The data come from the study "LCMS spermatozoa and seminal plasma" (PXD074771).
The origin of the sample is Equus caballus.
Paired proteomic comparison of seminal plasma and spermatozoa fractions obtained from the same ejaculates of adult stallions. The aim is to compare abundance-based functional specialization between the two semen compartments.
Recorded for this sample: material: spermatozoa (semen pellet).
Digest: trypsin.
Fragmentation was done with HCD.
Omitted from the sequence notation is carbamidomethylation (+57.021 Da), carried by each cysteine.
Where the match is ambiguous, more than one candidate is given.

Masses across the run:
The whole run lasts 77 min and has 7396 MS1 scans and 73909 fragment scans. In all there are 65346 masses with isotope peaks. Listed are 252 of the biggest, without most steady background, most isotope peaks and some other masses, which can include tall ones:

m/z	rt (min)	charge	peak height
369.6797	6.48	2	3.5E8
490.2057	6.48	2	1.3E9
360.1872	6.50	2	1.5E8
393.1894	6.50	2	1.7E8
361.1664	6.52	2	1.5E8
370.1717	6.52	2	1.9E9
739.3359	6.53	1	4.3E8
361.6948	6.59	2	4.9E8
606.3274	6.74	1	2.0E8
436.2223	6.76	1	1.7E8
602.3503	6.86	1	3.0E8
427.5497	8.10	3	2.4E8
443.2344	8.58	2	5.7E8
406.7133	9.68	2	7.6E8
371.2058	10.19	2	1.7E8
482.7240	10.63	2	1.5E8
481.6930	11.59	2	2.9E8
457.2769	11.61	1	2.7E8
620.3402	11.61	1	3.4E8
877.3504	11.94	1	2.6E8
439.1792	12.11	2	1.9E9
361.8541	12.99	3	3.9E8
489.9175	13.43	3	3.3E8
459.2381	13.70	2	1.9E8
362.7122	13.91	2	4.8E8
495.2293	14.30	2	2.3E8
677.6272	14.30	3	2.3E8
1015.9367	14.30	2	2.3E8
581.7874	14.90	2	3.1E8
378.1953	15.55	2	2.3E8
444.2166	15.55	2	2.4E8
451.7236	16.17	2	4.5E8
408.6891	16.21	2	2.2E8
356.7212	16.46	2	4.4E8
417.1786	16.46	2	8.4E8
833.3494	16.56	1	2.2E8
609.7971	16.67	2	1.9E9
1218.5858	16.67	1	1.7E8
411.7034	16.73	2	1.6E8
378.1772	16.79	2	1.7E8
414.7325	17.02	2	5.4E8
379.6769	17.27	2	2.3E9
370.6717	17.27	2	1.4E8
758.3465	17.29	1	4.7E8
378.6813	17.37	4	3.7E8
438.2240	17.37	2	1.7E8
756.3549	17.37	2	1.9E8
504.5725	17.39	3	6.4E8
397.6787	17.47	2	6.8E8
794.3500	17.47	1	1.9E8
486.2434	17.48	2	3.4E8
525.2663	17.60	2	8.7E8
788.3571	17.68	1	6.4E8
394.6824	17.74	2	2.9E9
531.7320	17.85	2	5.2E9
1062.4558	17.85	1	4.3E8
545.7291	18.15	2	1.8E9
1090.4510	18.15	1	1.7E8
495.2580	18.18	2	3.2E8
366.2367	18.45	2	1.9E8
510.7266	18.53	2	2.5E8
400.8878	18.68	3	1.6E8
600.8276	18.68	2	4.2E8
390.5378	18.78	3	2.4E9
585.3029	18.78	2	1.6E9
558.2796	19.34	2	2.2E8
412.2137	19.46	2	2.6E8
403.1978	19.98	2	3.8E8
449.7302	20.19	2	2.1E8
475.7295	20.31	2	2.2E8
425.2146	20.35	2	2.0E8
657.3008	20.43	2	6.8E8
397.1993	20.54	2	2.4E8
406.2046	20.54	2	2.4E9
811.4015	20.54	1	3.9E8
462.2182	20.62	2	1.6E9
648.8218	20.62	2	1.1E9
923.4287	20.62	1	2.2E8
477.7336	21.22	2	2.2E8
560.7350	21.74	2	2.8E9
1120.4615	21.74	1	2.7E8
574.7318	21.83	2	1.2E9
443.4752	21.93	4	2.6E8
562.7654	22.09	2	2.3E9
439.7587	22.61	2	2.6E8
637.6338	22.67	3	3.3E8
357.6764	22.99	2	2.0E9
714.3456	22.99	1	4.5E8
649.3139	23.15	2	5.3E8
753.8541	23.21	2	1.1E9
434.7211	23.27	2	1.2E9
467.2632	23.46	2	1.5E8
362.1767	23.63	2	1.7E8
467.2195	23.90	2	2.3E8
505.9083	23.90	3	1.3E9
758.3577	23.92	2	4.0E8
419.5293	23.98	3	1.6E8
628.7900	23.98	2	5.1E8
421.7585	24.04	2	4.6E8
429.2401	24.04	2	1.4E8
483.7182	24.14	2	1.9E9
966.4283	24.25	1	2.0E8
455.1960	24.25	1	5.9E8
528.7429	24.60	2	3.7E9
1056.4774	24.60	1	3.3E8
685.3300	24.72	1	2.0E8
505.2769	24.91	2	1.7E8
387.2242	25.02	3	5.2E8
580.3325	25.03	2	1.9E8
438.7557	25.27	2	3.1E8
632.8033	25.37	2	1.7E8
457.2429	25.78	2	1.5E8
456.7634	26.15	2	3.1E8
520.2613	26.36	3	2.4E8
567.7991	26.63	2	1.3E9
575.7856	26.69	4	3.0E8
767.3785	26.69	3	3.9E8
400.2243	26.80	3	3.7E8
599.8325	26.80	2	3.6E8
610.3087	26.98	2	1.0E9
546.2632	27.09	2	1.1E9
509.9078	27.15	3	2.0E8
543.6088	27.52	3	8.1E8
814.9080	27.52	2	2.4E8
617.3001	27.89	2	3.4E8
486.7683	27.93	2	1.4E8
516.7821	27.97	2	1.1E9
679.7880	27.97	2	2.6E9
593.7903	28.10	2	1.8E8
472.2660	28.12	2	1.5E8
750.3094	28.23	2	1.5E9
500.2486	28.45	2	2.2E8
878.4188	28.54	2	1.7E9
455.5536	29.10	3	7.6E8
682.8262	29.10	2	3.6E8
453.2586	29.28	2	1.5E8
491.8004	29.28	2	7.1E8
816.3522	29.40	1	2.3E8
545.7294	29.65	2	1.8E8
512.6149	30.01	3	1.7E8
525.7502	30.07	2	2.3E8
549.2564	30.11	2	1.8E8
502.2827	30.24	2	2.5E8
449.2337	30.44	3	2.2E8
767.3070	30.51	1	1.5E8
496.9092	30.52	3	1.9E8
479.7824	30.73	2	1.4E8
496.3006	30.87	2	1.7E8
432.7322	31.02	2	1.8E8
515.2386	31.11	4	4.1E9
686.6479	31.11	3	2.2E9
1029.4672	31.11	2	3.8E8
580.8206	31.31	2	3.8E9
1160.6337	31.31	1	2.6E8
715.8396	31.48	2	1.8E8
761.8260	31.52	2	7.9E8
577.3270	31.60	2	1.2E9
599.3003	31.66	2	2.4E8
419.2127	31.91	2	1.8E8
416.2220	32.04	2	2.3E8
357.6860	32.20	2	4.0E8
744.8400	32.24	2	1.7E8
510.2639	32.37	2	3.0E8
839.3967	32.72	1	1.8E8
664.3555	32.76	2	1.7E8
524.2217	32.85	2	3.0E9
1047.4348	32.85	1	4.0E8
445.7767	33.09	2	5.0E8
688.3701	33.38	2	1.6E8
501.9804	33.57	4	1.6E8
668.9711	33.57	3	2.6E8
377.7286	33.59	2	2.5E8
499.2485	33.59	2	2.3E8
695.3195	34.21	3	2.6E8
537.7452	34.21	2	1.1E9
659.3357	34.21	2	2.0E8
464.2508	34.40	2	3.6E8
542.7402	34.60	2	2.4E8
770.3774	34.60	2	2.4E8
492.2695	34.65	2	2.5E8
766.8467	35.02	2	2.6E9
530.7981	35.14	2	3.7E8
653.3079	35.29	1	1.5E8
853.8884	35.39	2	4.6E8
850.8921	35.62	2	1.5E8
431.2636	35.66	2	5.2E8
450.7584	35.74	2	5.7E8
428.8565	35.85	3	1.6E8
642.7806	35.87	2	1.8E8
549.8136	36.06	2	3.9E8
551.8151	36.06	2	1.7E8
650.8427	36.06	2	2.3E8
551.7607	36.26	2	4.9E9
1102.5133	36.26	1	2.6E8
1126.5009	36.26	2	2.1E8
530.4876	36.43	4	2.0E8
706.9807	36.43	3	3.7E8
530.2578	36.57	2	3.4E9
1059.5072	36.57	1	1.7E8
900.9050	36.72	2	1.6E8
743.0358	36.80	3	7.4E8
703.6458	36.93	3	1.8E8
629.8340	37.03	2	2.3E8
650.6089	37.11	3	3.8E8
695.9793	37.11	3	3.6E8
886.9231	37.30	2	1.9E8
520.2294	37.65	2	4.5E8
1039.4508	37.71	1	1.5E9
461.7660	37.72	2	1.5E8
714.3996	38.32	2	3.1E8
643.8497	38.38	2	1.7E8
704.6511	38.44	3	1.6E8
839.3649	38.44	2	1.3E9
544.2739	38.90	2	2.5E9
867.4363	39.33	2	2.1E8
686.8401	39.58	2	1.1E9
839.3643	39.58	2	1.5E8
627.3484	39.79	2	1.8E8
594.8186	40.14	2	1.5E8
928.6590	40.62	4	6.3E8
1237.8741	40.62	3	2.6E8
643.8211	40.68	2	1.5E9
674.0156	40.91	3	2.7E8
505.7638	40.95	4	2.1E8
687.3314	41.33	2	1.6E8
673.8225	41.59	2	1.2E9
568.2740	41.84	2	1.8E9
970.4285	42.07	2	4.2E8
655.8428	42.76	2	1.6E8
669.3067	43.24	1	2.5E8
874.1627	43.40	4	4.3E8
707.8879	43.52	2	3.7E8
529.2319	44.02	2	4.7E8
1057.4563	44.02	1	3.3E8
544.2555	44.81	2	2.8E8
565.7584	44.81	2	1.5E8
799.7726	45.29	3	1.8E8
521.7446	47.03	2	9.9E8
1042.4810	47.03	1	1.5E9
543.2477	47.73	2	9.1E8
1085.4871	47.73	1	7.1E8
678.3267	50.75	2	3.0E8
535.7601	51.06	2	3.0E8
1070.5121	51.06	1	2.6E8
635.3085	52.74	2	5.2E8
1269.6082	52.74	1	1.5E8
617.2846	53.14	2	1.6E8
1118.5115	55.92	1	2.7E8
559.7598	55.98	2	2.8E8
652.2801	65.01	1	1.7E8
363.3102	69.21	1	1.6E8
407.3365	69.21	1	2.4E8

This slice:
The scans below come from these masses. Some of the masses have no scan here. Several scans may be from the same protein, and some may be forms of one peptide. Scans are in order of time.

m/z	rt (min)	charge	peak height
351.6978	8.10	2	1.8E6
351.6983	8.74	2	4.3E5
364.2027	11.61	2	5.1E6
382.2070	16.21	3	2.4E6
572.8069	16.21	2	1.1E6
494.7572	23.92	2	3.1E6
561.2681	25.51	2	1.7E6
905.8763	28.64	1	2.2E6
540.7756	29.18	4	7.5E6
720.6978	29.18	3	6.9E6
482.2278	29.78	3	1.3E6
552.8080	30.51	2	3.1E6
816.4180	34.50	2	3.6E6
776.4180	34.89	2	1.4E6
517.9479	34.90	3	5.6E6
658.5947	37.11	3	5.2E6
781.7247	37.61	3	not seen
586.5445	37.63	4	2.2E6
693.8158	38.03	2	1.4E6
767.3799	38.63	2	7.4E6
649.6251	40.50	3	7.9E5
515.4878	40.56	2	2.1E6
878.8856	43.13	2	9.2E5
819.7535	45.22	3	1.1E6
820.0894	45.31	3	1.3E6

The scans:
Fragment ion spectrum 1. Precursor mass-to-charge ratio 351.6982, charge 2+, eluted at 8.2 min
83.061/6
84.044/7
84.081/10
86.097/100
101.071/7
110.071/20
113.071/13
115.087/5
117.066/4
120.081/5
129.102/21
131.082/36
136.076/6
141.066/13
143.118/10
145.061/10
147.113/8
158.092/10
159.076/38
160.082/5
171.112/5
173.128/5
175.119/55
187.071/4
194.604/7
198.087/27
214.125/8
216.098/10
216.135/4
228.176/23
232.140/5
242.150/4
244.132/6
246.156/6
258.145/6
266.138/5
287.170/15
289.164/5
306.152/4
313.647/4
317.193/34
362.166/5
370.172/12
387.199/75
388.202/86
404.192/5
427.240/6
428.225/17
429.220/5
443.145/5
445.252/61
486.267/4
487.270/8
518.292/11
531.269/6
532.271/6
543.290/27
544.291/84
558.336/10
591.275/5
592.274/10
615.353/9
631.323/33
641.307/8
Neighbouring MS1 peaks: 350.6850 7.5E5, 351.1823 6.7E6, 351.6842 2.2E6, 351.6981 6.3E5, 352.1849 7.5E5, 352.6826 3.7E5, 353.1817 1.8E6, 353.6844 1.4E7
Suggested sequence: SGLQAAR (firm, 99%)
From: Amine oxidase (LOC100147151, F7CWC8)
Peak annotations:
175.119,y1
246.156,y2
317.193,y3
445.252,y4
558.336,y5
615.353,y6
145.061,b2
258.145,b3
158.092,y1-17
427.240,y4-18
428.225,y4-17
117.066,a2
84.044,imm Q-17
86.097,imm L/I
101.071,imm Q
Probably mixed in: ASGVPDR [z=2] - b2 159.076, b3 216.098, y3 387.199, y4 486.267, y5 543.290

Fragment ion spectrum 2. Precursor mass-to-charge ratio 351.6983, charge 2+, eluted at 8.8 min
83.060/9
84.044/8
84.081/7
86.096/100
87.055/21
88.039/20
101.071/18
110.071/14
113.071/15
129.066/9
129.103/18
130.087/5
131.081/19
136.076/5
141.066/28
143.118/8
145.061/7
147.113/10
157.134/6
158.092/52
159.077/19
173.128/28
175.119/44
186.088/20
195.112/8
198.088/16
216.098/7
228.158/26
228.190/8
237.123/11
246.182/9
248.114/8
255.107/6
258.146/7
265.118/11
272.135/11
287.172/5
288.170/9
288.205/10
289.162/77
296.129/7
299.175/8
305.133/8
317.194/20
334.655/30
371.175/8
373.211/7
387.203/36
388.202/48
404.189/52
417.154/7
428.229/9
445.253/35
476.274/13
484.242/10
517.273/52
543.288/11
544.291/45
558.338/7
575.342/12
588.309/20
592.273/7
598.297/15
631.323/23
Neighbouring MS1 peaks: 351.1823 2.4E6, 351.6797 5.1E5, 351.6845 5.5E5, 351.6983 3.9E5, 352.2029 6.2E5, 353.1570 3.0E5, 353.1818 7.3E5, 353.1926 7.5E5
Same precursor as scan 1. Recurring here: that scan's b2, b3, y1, y3, y4 and y5.
Suggested sequence: SGLQAAR (good, 85%)
From: Amine oxidase (LOC100147151, F7CWC8)
Peak annotations:
175.119,y1
317.194,y3
445.253,y4
558.338,y5
145.061,b2
258.146,b3
158.092,y1-17
428.229,y4-17
299.175,int(GLQ)
84.044,imm Q-17
86.096,imm L/I
101.071,imm Q

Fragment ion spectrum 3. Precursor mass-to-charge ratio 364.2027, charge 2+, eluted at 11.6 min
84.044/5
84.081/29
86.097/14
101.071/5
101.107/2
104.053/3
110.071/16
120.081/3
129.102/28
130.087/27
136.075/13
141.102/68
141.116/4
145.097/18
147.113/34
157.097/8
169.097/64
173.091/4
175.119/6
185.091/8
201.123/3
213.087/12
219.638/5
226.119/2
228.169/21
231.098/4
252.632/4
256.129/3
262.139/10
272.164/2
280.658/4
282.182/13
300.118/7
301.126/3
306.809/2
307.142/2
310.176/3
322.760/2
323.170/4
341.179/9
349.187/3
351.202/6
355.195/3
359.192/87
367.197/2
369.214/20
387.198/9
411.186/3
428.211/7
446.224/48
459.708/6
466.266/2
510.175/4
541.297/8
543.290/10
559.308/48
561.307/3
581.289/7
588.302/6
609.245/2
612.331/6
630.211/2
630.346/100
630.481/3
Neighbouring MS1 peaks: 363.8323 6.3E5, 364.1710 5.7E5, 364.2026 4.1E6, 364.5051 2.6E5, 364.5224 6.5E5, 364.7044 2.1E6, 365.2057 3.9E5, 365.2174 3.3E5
Suggested sequence: PALSPDK (firm, 99%)
From: Amine oxidase (LOC100147151, F7CWC8)
Peak annotations:
147.113,y1
262.139,y2
359.192,y3
446.224,y4
559.308,y5
630.346,y6
169.097,b2
282.182,b3
369.214,b4
466.266,b5
581.289,b6
129.102,y1-18
130.087,y1-17
341.179,y3-18
428.211,y4-18
541.297,y5-18
612.331,y6-18
351.202,b4-18
141.102,a2
355.195,precursor-18^2
157.097,int(SP-28)
185.091,int(SP)
201.123,int(LS)
213.087,int(PD)
300.118,int(SPD)
84.081,imm K-17
86.097,imm L/I
101.107,imm K

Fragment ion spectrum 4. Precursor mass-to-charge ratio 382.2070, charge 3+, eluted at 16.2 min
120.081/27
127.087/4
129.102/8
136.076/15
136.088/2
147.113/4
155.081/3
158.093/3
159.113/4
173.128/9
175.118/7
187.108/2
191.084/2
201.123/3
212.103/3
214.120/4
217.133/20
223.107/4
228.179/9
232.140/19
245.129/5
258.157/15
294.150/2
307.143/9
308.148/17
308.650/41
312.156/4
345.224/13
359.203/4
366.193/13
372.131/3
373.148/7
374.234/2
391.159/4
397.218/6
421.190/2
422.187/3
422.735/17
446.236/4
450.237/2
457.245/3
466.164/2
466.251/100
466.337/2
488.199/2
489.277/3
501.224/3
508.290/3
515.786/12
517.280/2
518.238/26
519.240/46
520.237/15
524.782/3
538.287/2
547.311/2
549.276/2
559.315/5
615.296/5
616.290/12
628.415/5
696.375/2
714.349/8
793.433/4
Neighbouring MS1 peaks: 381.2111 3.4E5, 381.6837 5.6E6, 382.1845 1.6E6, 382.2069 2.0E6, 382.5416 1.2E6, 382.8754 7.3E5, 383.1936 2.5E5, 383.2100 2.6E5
Suggested sequence: GGVSITDRPSR (firm, 99%)
From: Amine oxidase (LOC100147151, F7CWC8)
Peak annotations:
175.118,y1
359.203,y3
258.157,y4^2
366.193,y6^2
422.735,y7^2
466.251,y8^2
515.786,y9^2
214.120,b3
158.093,y1-17
714.349,y6-17
457.245,y8-18^2

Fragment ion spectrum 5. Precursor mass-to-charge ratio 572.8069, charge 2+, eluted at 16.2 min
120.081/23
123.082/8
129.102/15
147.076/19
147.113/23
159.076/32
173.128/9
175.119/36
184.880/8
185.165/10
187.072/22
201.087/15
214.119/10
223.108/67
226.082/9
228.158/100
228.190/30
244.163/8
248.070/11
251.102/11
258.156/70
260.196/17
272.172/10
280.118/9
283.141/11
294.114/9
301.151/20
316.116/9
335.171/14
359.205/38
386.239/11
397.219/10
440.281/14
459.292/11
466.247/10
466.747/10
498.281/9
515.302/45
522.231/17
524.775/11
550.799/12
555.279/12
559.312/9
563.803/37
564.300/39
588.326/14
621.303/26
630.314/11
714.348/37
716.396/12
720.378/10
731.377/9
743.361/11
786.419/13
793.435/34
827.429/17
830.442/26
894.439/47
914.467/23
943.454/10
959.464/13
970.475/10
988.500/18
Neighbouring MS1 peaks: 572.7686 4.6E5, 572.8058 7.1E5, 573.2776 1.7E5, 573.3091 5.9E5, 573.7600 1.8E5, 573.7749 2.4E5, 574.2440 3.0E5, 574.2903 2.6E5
Same neutral mass as scan 4, at another charge and at about the same time. Recurring here: scan 4's b3, y1, y3 and y8^2.
Suggested sequence: GGVSITDRPSR (firm, 99%)
From: Amine oxidase (LOC100147151, F7CWC8)
Peak annotations:
175.119,y1
359.205,y3
515.302,y4
731.377,y6
466.247,y8^2
214.119,b3
301.151,b4
630.314,b7
786.419,b8
498.281,y4-17
714.348,y6-17
827.429,y7-17
914.467,y8-17
283.141,b4-18
563.803,precursor-18^2
564.300,precursor-17^2
466.747,y8^2+i

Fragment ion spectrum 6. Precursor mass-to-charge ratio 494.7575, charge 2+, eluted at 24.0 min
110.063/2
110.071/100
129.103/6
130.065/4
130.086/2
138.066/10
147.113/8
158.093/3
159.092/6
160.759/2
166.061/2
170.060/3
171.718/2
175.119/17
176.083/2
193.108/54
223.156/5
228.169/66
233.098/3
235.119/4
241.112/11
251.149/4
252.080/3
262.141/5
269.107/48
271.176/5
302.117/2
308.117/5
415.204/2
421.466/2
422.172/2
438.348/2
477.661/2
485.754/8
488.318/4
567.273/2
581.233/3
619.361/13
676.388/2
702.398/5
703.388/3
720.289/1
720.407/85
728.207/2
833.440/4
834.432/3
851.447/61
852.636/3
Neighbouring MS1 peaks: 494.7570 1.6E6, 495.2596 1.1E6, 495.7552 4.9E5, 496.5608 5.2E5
Suggested sequence: HMTMSILR (firm, 99%)
From: Inactive serine protease 54 (PRSS54, F7C934)
Peak annotations:
175.119,y1
488.318,y4
619.361,y5
720.407,y6
851.447,y7
269.107,b2
158.093,y1-17
271.176,y2-17
702.398,y6-18
833.440,y7-18
241.112,a2
485.754,precursor-18^2
233.098,int(MT)
110.071,imm H

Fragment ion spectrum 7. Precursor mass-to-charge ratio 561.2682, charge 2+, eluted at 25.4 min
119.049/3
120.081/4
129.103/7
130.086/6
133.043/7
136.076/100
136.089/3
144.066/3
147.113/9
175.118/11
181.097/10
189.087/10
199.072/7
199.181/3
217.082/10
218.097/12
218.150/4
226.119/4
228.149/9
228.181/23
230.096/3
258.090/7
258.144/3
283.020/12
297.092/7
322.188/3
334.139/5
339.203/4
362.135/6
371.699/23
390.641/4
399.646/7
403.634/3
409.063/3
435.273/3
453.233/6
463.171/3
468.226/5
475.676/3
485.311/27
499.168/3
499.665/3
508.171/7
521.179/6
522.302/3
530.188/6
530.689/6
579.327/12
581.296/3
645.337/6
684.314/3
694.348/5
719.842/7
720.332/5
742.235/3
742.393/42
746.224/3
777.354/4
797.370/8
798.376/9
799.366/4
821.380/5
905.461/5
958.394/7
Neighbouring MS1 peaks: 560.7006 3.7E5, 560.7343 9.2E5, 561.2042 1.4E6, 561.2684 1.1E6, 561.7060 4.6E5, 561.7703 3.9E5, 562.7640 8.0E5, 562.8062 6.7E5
Suggested sequence: DTYPCPLQK (firm, 99%)
From: Inactive serine protease 54 (PRSS54, F7C934)
Peak annotations:
147.113,y1
485.311,y4
645.337,y5
742.393,y6
371.699,y6^2
905.461,y7
453.233,y7^2
217.082,b2
129.103,y1-18
130.086,y1-17
258.144,y2-17
199.072,b2-18
362.135,b3-18
958.394,b8-17
189.087,a2
230.096,int(PC-28)
258.090,int(PC)
339.203,int(PLQ)
468.226,int(PCPL)
133.043,imm C(cam)
136.076,imm Y

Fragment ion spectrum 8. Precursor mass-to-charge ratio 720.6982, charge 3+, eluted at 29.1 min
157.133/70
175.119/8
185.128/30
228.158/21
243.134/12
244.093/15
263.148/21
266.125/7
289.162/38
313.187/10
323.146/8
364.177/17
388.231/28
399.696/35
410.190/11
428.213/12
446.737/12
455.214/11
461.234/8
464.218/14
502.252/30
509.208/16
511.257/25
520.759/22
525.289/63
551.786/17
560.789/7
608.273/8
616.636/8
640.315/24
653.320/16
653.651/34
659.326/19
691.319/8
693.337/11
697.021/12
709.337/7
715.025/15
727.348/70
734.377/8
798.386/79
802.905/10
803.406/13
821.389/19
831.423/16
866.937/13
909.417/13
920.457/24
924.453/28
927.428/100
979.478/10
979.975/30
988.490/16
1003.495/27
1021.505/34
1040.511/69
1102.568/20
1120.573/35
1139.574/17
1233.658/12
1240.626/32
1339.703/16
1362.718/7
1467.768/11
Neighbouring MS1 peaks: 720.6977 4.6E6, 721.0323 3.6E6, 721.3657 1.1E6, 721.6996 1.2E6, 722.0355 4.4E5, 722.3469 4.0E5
Suggested sequence: ALQDAGHQVTVLEASDHVGGR (firm, 99%)
From: Amine oxidase (LOC100147151, F7CWC8)
Peak annotations:
175.119,y1
289.162,y3
388.231,y4
525.289,y5
263.148,y5^2
640.315,y6
727.348,y7
364.177,y7^2
798.386,y8
399.696,y8^2
927.428,y9
464.218,y9^2
1040.511,y10
520.759,y10^2
1139.574,y11
1240.626,y12
1339.703,y13
734.377,y14^2
802.905,y15^2
831.423,y16^2
866.937,y17^2
924.453,y18^2
616.636,y18^3
988.490,y19^2
659.326,y19^3
697.021,y20^3
185.128,b2
313.187,b3
428.213,b4
693.337,b7
821.389,b8
920.457,b9
1021.505,b10
511.257,b10^2
1120.573,b11
560.789,b11^2
1233.658,b12
709.337,y7-18
909.417,y9-18
455.214,y9-18^2
979.478,y19-18^2
979.975,y19-17^2
1003.495,b10-18
502.252,b10-18^2
1102.568,b11-18
551.786,b11-18^2
157.133,a2
715.025,precursor-17^3
243.134,int(LE)
244.093,int(QD)
266.125,int(HQ)
323.146,int(GHQ)
803.406,y15^2+i

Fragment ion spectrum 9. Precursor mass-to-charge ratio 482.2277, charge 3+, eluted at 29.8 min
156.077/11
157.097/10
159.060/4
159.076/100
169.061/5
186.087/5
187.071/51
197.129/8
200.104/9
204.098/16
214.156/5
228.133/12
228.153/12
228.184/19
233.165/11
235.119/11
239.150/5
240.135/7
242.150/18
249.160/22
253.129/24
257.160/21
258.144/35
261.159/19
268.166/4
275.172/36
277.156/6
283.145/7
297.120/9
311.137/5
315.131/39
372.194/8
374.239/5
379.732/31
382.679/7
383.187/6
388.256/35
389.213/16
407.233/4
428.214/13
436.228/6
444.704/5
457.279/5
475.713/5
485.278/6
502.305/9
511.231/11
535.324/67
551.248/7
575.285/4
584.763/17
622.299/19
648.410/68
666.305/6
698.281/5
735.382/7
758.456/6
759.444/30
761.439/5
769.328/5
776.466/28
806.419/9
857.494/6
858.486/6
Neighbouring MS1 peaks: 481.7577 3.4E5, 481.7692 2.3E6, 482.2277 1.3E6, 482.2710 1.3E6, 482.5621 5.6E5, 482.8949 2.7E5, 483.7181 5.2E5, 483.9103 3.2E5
Suggested sequence: IYFAGEHTCLPH (good, 90%)
From: Amine oxidase (LOC100147151, F7CWC8)
Peak annotations:
156.077,y1
253.129,y2
382.679,y6^2
475.713,y8^2
511.231,y9^2
584.763,y10^2
666.305,y11^2
277.156,b2
235.119,y2-18
249.160,a2

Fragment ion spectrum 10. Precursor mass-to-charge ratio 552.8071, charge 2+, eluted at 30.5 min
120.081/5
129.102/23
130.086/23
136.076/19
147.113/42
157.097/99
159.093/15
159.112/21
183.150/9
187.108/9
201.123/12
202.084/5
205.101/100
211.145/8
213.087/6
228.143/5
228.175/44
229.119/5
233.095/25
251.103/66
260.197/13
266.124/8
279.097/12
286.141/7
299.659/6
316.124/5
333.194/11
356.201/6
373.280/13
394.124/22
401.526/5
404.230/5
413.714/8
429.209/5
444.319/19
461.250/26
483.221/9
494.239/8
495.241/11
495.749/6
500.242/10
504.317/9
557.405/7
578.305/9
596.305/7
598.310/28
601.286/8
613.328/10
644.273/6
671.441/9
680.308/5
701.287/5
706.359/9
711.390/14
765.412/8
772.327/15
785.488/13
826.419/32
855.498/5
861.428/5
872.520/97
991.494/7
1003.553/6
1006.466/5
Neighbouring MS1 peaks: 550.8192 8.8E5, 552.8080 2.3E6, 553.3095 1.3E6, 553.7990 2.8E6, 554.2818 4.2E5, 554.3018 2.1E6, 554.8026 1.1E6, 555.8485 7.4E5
Suggested sequence: TMSNNIALLK (firm, 99%)
From: Inactive serine protease 54 (PRSS54, F7C934)
Peak annotations:
147.113,y1
260.197,y2
373.280,y3
444.319,y4
557.405,y5
671.441,y6
785.488,y7
872.520,y8
1003.553,y9
233.095,b2
129.102,y1-18
130.086,y1-17
855.498,y8-17
644.273,b6-17
205.101,a2
316.124,int(SNN)
429.209,int(SNNI)

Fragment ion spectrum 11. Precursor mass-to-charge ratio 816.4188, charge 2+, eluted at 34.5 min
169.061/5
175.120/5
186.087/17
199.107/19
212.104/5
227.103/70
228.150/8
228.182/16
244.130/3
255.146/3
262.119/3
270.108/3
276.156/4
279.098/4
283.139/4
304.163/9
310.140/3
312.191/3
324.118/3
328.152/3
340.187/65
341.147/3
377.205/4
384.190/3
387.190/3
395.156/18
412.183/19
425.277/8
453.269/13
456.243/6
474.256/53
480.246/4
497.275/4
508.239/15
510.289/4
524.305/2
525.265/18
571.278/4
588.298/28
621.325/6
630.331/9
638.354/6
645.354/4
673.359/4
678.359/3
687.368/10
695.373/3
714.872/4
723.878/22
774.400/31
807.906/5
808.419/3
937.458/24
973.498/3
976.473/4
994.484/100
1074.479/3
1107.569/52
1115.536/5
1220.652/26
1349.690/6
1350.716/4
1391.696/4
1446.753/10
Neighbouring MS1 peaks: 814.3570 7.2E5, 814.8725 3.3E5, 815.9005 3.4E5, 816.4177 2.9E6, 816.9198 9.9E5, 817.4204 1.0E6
Suggested sequence: ANPELLGYSVNPTEK (firm, 99%)
From: Amine oxidase (LOC100147151, F7CWC8)
Peak annotations:
276.156,y2
377.205,y3
474.256,y4
588.298,y5
687.368,y6
774.400,y7
937.458,y8
994.484,y9
1107.569,y10
1220.652,y11
1349.690,y12
1446.753,y13
723.878,y13^2
186.087,b2
283.139,b3
412.183,b4
525.265,b5
638.354,b6
695.373,b7
456.243,y4-18
571.278,y5-17
976.473,y9-18
714.872,y13-18^2
169.061,b2-17
395.156,b4-17
508.239,b5-17
621.325,b6-17
255.146,a3
384.190,a4
497.275,a5
807.906,precursor-17^2
199.107,int(PT)
212.104,int(NP)
227.103,int(PE)
310.140,int(PTE-18)
328.152,int(PTE)
340.187,int(PEL)
341.147,int(NPE)
453.269,int(PELL)
510.289,int(PELLG)
673.359,int(PELLGY)

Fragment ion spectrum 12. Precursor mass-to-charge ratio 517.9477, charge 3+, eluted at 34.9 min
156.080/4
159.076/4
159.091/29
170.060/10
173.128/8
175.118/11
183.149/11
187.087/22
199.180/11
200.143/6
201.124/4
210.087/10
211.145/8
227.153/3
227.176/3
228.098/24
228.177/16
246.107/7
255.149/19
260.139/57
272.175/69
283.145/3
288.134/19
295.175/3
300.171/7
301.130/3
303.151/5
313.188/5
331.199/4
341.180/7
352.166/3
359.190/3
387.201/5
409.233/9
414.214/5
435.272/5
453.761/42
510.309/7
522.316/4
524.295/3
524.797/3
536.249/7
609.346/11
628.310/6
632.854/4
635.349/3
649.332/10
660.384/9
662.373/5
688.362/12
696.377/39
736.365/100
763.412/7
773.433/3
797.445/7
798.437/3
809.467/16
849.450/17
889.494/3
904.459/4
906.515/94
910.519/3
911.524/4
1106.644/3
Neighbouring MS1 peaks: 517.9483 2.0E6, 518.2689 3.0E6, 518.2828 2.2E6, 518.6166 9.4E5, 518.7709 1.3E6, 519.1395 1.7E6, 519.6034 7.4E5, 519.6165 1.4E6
Suggested sequence: TWGTSLPLSSLHPR (firm, 99%)
From: Inactive serine protease 54 (PRSS54, F7C934)
Peak annotations:
175.118,y1
272.175,y2
409.233,y3
522.316,y4
609.346,y5
696.377,y6
809.467,y7
906.515,y8
453.761,y8^2
510.309,y9^2
1106.644,y10
632.854,y12^2
288.134,b2
255.149,y2-17
889.494,y8-17
628.310,b6-18
260.139,a2
159.076,int(GT)
173.128,int(SL-28)
183.149,int(LP-28)
201.124,int(SL)
211.145,int(LP)
228.098,int(GTS-18)
246.107,int(GTS)
359.190,int(GTSL)
635.349,int(PLSSLH)
159.091,imm W
Probably mixed in: WISIMTER [z=2] - b2 300.171, b3 387.201, y4 536.249, y5 649.332, y6 736.365, y7 849.450

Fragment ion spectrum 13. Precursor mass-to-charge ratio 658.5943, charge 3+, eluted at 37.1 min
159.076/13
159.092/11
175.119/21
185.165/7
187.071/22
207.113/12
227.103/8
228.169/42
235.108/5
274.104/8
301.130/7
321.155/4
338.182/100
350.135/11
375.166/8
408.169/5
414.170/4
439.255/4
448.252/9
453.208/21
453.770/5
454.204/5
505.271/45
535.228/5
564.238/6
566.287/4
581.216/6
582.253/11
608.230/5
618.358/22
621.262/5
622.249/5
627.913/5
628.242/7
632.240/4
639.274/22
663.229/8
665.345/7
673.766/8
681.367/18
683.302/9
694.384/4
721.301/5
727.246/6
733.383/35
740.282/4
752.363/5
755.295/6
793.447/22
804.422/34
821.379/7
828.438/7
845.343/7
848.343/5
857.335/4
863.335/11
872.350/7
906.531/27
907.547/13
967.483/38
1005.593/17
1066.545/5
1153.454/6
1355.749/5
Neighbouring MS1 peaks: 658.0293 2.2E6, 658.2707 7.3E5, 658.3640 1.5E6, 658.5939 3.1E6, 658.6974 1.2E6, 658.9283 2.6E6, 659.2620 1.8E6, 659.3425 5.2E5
Suggested sequence: unassigned

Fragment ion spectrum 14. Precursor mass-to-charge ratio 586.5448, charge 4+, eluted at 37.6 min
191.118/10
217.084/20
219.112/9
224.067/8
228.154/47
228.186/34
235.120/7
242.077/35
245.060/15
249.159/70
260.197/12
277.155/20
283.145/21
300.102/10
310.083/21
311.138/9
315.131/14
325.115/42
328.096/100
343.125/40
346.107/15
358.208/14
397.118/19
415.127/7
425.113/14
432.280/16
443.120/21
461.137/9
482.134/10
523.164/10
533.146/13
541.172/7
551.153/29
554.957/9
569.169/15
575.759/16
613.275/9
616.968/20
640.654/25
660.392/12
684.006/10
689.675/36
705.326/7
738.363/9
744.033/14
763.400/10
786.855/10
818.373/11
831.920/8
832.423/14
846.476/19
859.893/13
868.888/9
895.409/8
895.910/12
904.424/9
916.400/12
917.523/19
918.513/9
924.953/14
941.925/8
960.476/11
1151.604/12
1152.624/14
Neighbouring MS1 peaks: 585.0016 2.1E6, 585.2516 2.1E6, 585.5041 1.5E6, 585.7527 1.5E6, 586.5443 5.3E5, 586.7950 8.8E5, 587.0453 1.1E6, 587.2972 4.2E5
Compared with scan 9, the neutral mass is about 898.49 Da heavier. Shared peaks include that scan's b2. Shifted by that mass, divided by the ion's charge: scan 9's y2 to 1151.604 (y10 here), y6^2 to 831.920 (y14^2 here), y8^2 to 924.953 (y16^2 here), y9^2 to 960.476 (y17^2 here).
Suggested sequence: IYFAGEHTCLPHAWIDTAIK (firm, 99%)
From: Amine oxidase (LOC100147151, F7CWC8)
Peak annotations:
260.197,y2
432.280,y4
660.392,y6
846.476,y7
917.523,y8
1151.604,y10
763.400,y13^2
831.920,y14^2
554.957,y14^3
924.953,y16^2
616.968,y16^3
960.476,y17^2
640.654,y17^3
689.675,y18^3
744.033,y19^3
277.155,b2
818.373,b7
249.159,a2
832.423,y14^2+i

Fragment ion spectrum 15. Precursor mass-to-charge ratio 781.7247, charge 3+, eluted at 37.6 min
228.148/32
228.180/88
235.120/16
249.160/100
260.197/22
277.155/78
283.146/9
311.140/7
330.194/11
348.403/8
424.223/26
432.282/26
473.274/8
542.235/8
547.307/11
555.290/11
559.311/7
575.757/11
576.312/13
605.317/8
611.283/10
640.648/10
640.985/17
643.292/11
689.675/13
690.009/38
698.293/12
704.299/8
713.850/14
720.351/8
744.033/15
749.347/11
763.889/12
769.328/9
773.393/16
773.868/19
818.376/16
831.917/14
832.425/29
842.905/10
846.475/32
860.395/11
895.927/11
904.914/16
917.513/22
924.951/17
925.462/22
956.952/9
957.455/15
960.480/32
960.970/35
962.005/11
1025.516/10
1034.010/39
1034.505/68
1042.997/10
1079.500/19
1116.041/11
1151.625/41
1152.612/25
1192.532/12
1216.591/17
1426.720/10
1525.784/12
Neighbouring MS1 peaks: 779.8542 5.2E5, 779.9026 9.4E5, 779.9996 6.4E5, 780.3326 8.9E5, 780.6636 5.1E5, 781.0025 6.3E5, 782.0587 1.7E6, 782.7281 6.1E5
Same neutral mass as scan 14, in a different charge state and at about the same time. The peaks in common include scan 14's y8, y10, y14^2, y16^2, y17^2, y17^3, y18^3 and y19^3.
Suggested sequence: IYFAGEHTCLPHAWIDTAIK (firm, 99%)
From: Amine oxidase (LOC100147151, F7CWC8)
Peak annotations:
260.197,y2
432.282,y4
547.307,y5
846.475,y7
917.513,y8
1151.625,y10
576.312,y10^2
1525.784,y13
831.917,y14^2
924.951,y16^2
960.480,y17^2
640.648,y17^3
1034.010,y18^2
689.675,y18^3
744.033,y19^3
277.155,b2
424.223,b3
818.376,b7
1192.532,b10
749.347,b13^2
1025.516,y18-17^2
249.160,a2
235.120,int(PH)
283.146,int(YF-28)
311.140,int(YF)
605.317,int(PHAWI)
720.351,int(PHAWID)
640.985,y17^3+i
1034.505,y18^2+i

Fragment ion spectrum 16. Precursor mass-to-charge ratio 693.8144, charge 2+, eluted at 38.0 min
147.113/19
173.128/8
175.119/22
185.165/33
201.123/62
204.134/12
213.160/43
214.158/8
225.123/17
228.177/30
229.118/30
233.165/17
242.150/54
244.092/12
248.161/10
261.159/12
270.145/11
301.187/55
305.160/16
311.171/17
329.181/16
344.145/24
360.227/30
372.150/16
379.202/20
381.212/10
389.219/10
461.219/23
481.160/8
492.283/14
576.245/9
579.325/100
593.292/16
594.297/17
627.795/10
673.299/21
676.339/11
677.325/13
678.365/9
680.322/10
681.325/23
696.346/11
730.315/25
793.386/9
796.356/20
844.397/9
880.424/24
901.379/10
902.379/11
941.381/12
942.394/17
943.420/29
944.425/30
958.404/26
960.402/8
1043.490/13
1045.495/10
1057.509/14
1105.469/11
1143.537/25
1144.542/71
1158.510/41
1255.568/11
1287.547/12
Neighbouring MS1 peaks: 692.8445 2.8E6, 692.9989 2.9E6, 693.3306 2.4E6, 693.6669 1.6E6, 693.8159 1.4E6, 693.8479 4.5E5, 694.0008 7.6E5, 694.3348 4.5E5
Suggested sequence: VEDYSDWIMTK (firm, 99%)
From: Inactive serine protease 54 (PRSS54, F7C934)
Peak annotations:
147.113,y1
248.161,y2
379.202,y3
492.283,y4
678.365,y5
793.386,y6
880.424,y7
1043.490,y8
1158.510,y9
1287.547,y10
229.118,b2
344.145,b3
201.123,a2
481.160,int(DYSD)
Probably mixed in: VLFLQQDQFGGNGPDCPGK [z=3] - y2 204.134, b2 213.160, y3 301.187, b3 360.227, y4 461.219, y5 576.245, y6 673.299, y7 730.315, y9 901.379, y10 958.404, y11 1105.469

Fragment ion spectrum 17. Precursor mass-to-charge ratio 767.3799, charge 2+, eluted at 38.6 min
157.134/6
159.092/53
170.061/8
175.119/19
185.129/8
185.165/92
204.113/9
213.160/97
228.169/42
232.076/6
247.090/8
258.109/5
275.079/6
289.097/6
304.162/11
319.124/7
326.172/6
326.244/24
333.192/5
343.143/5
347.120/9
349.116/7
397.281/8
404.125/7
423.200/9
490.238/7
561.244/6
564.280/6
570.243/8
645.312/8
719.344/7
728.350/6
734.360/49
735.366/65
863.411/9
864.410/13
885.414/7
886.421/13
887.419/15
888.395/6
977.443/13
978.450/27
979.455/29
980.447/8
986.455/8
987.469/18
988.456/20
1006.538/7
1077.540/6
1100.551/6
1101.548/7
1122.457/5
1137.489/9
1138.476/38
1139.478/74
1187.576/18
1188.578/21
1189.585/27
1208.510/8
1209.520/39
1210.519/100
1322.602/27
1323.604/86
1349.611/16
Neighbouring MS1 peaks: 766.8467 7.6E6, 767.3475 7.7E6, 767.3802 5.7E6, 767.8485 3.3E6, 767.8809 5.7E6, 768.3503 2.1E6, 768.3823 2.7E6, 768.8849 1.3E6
Suggested sequence: VILACNEPFWER (firm, 99%)
From: Amine oxidase (LOC100147151, F7CWC8)
Peak annotations:
175.119,y1
304.162,y2
490.238,y3
734.360,y5
863.411,y6
977.443,y7
1137.489,y8
1208.510,y9
213.160,b2
326.244,b3
397.281,b4
423.200,y6-18^2
185.165,a2
404.125,int(CNE)
159.092,imm W

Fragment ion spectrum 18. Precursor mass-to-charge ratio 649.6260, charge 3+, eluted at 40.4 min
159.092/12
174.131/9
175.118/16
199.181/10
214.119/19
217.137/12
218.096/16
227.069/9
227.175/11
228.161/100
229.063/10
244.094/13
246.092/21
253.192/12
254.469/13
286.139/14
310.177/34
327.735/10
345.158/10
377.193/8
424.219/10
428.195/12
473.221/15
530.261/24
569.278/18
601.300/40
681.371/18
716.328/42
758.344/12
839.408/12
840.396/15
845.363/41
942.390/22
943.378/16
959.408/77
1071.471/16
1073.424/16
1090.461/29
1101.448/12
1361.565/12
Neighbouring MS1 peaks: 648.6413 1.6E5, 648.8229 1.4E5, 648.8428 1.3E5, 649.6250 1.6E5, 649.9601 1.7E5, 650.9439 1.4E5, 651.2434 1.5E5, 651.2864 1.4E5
Suggested sequence: GAVNMIGDVMNEDAGYYK (firm, 99%)
From: Amine oxidase (LOC100147151, F7CWC8)
Peak annotations:
310.177,y2
530.261,y4
601.300,y5
716.328,y6
845.363,y7
959.408,y8
1090.461,y9
1361.565,y12
473.221,b5
758.344,b8
942.390,y8-17
1073.424,y9-17
569.278,b6-17
839.408,b9-18
840.396,b9-17
214.119,int(VN)
218.096,int(NM-28)
244.094,int(NE)
246.092,int(NM)
286.139,int(IGD)
345.158,int(VNM)

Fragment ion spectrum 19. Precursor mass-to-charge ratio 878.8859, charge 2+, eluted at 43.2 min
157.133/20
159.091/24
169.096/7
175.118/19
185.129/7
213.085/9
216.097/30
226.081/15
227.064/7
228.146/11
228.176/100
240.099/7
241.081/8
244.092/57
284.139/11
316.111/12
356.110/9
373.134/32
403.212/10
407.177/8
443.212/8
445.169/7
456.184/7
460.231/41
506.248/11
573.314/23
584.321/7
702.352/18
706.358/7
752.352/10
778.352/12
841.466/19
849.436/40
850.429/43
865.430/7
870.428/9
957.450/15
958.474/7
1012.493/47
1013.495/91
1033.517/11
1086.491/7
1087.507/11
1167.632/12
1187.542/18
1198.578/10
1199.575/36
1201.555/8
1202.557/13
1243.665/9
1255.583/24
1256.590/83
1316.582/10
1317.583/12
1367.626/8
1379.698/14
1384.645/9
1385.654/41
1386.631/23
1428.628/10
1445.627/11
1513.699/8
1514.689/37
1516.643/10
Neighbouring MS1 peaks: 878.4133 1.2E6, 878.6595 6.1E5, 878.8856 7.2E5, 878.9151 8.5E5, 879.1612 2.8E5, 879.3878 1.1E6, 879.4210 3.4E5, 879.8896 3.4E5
Suggested sequence: NEEEGWYFELGPMR (firm, 99%)
From: Amine oxidase (LOC100147151, F7CWC8)
Peak annotations:
175.118,y1
403.212,y3
460.231,y4
573.314,y5
702.352,y6
849.436,y7
1012.493,y8
1198.578,y9
1255.583,y10
1384.645,y11
1513.699,y12
244.092,b2
373.134,b3
443.212,y4-17
1367.626,y11-17
226.081,b2-18
227.064,b2-17
356.110,b3-17
216.097,a2
316.111,int(EEG)
159.091,imm W

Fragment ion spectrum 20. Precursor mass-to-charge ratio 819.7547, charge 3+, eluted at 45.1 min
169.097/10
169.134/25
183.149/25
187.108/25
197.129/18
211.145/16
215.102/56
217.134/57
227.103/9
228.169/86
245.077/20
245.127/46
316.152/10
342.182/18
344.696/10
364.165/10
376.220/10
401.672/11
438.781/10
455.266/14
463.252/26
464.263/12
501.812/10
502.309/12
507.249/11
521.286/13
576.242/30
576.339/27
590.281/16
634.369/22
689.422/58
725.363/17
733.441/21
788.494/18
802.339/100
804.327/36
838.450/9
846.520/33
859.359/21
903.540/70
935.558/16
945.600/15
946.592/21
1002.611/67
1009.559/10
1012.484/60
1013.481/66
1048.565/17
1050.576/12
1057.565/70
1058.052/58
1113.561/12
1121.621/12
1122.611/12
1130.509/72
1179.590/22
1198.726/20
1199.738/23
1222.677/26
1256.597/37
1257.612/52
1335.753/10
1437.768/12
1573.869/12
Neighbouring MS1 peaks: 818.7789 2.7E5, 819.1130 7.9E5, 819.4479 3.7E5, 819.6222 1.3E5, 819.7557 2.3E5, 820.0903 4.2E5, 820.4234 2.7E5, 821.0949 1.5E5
Suggested sequence: VDEPNSELHTLTADFVIISASAK (firm, 99%)
From: Amine oxidase (LOC100147151, F7CWC8)
Peak annotations:
376.220,y4
463.252,y5
576.339,y6
689.422,y7
788.494,y8
935.558,y9
1050.576,y10
1121.621,y11
1222.677,y12
1335.753,y13
1573.869,y15
1057.565,y20^2
1179.590,y22^2
215.102,b2
1048.565,y20-18^2
1113.561,y21-17^2
187.108,a2
316.152,a3

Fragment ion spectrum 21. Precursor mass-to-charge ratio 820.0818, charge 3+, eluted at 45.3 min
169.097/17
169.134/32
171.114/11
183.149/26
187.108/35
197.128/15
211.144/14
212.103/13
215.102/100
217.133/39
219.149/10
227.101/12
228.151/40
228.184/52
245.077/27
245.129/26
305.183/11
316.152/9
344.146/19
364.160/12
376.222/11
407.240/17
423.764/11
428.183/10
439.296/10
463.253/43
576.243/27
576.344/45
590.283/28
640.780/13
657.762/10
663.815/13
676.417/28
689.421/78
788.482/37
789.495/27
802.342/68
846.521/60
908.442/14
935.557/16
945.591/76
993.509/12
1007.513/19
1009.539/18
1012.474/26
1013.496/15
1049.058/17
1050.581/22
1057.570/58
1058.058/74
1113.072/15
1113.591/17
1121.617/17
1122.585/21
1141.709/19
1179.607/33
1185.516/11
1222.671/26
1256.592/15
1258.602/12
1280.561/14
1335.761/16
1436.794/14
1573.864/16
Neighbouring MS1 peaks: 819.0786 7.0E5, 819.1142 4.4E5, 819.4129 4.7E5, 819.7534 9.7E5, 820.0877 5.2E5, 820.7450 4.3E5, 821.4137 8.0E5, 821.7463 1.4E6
Relative to scan 20, the neutral mass is about 0.98 Da heavier. Shared peaks include scan 20's y7, y8, y9, y10, y11, y12, y13 and y15. Shifted by that mass, divided by the ion's charge: that scan's y20^2 to 1058.058.
Suggested sequence: VDEPN(+0.98)SELHTLTADFVIISASAK (good, 95%)
From: Amine oxidase (LOC100147151, F7CWC8)
Peak annotations:
305.183,y3
376.222,y4
463.253,y5
576.344,y6
689.421,y7
788.482,y8
935.557,y9
1050.581,y10
1121.617,y11
1222.671,y12
1335.761,y13
1436.794,y14
1573.864,y15
1009.539,y19^2
1058.058,y20^2
1122.585,y21^2
215.102,b2
344.146,b3
1049.058,y20-18^2
187.108,a2
316.152,a3

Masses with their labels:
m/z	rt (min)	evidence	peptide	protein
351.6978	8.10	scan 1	SGLQAAR	Amine oxidase (F7CWC8)
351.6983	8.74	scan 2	SGLQAAR	Amine oxidase (F7CWC8)
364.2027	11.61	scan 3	PALSPDK	Amine oxidase (F7CWC8)
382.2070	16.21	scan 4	GGVSITDRPSR	Amine oxidase (F7CWC8)
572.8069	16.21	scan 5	GGVSITDRPSR	Amine oxidase (F7CWC8)
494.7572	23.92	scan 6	HMTMSILR	PRSS54
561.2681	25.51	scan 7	DTYPCPLQK	PRSS54
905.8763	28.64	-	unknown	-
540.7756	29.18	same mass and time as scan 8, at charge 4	ALQDAGHQVTVLEASDHVGGR	Amine oxidase (F7CWC8)
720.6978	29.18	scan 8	ALQDAGHQVTVLEASDHVGGR	Amine oxidase (F7CWC8)
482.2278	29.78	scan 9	IYFAGEHTCLPH	Amine oxidase (F7CWC8)
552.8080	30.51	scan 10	TMSNNIALLK	PRSS54
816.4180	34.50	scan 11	ANPELLGYSVNPTEK	Amine oxidase (F7CWC8)
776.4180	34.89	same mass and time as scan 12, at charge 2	TWGTSLPLSSLHPR	PRSS54
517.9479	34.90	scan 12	TWGTSLPLSSLHPR	PRSS54
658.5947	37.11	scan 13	unknown	-
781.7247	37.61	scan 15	IYFAGEHTCLPHAWIDTAIK	Amine oxidase (F7CWC8)
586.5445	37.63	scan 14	IYFAGEHTCLPHAWIDTAIK	Amine oxidase (F7CWC8)
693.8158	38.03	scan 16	VEDYSDWIMTK	PRSS54
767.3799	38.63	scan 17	VILACNEPFWER	Amine oxidase (F7CWC8)
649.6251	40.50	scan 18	GAVNMIGDVMNEDAGYYK	Amine oxidase (F7CWC8)
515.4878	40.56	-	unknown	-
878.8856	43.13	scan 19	NEEEGWYFELGPMR	Amine oxidase (F7CWC8)
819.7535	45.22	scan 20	VDEPNSELHTLTADFVIISASAK	Amine oxidase (F7CWC8)
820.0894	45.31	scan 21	VDEPN(+0.98)SELHTLTADFVIISASAK	Amine oxidase (F7CWC8)

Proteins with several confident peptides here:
- Scans 1, 2, 3, 4, 5, 8, 9, 11, 14, 15, 17, 18, 19, 20 and 21: 11 peptides of Amine oxidase (LOC100147151, F7CWC8). These scans cover residues 75-95, 101-114, 159-173, 222-239, 302-324, 333-339, 354-365, 370-380 and 480-506 of its 530 residues.
- Scans 6, 7, 10, 12 and 16: 5 peptides of Inactive serine protease 54 (PRSS54, F7C934). These scans cover residues 114-123, 167-174, 180-188 and 246-270 of its 386 residues.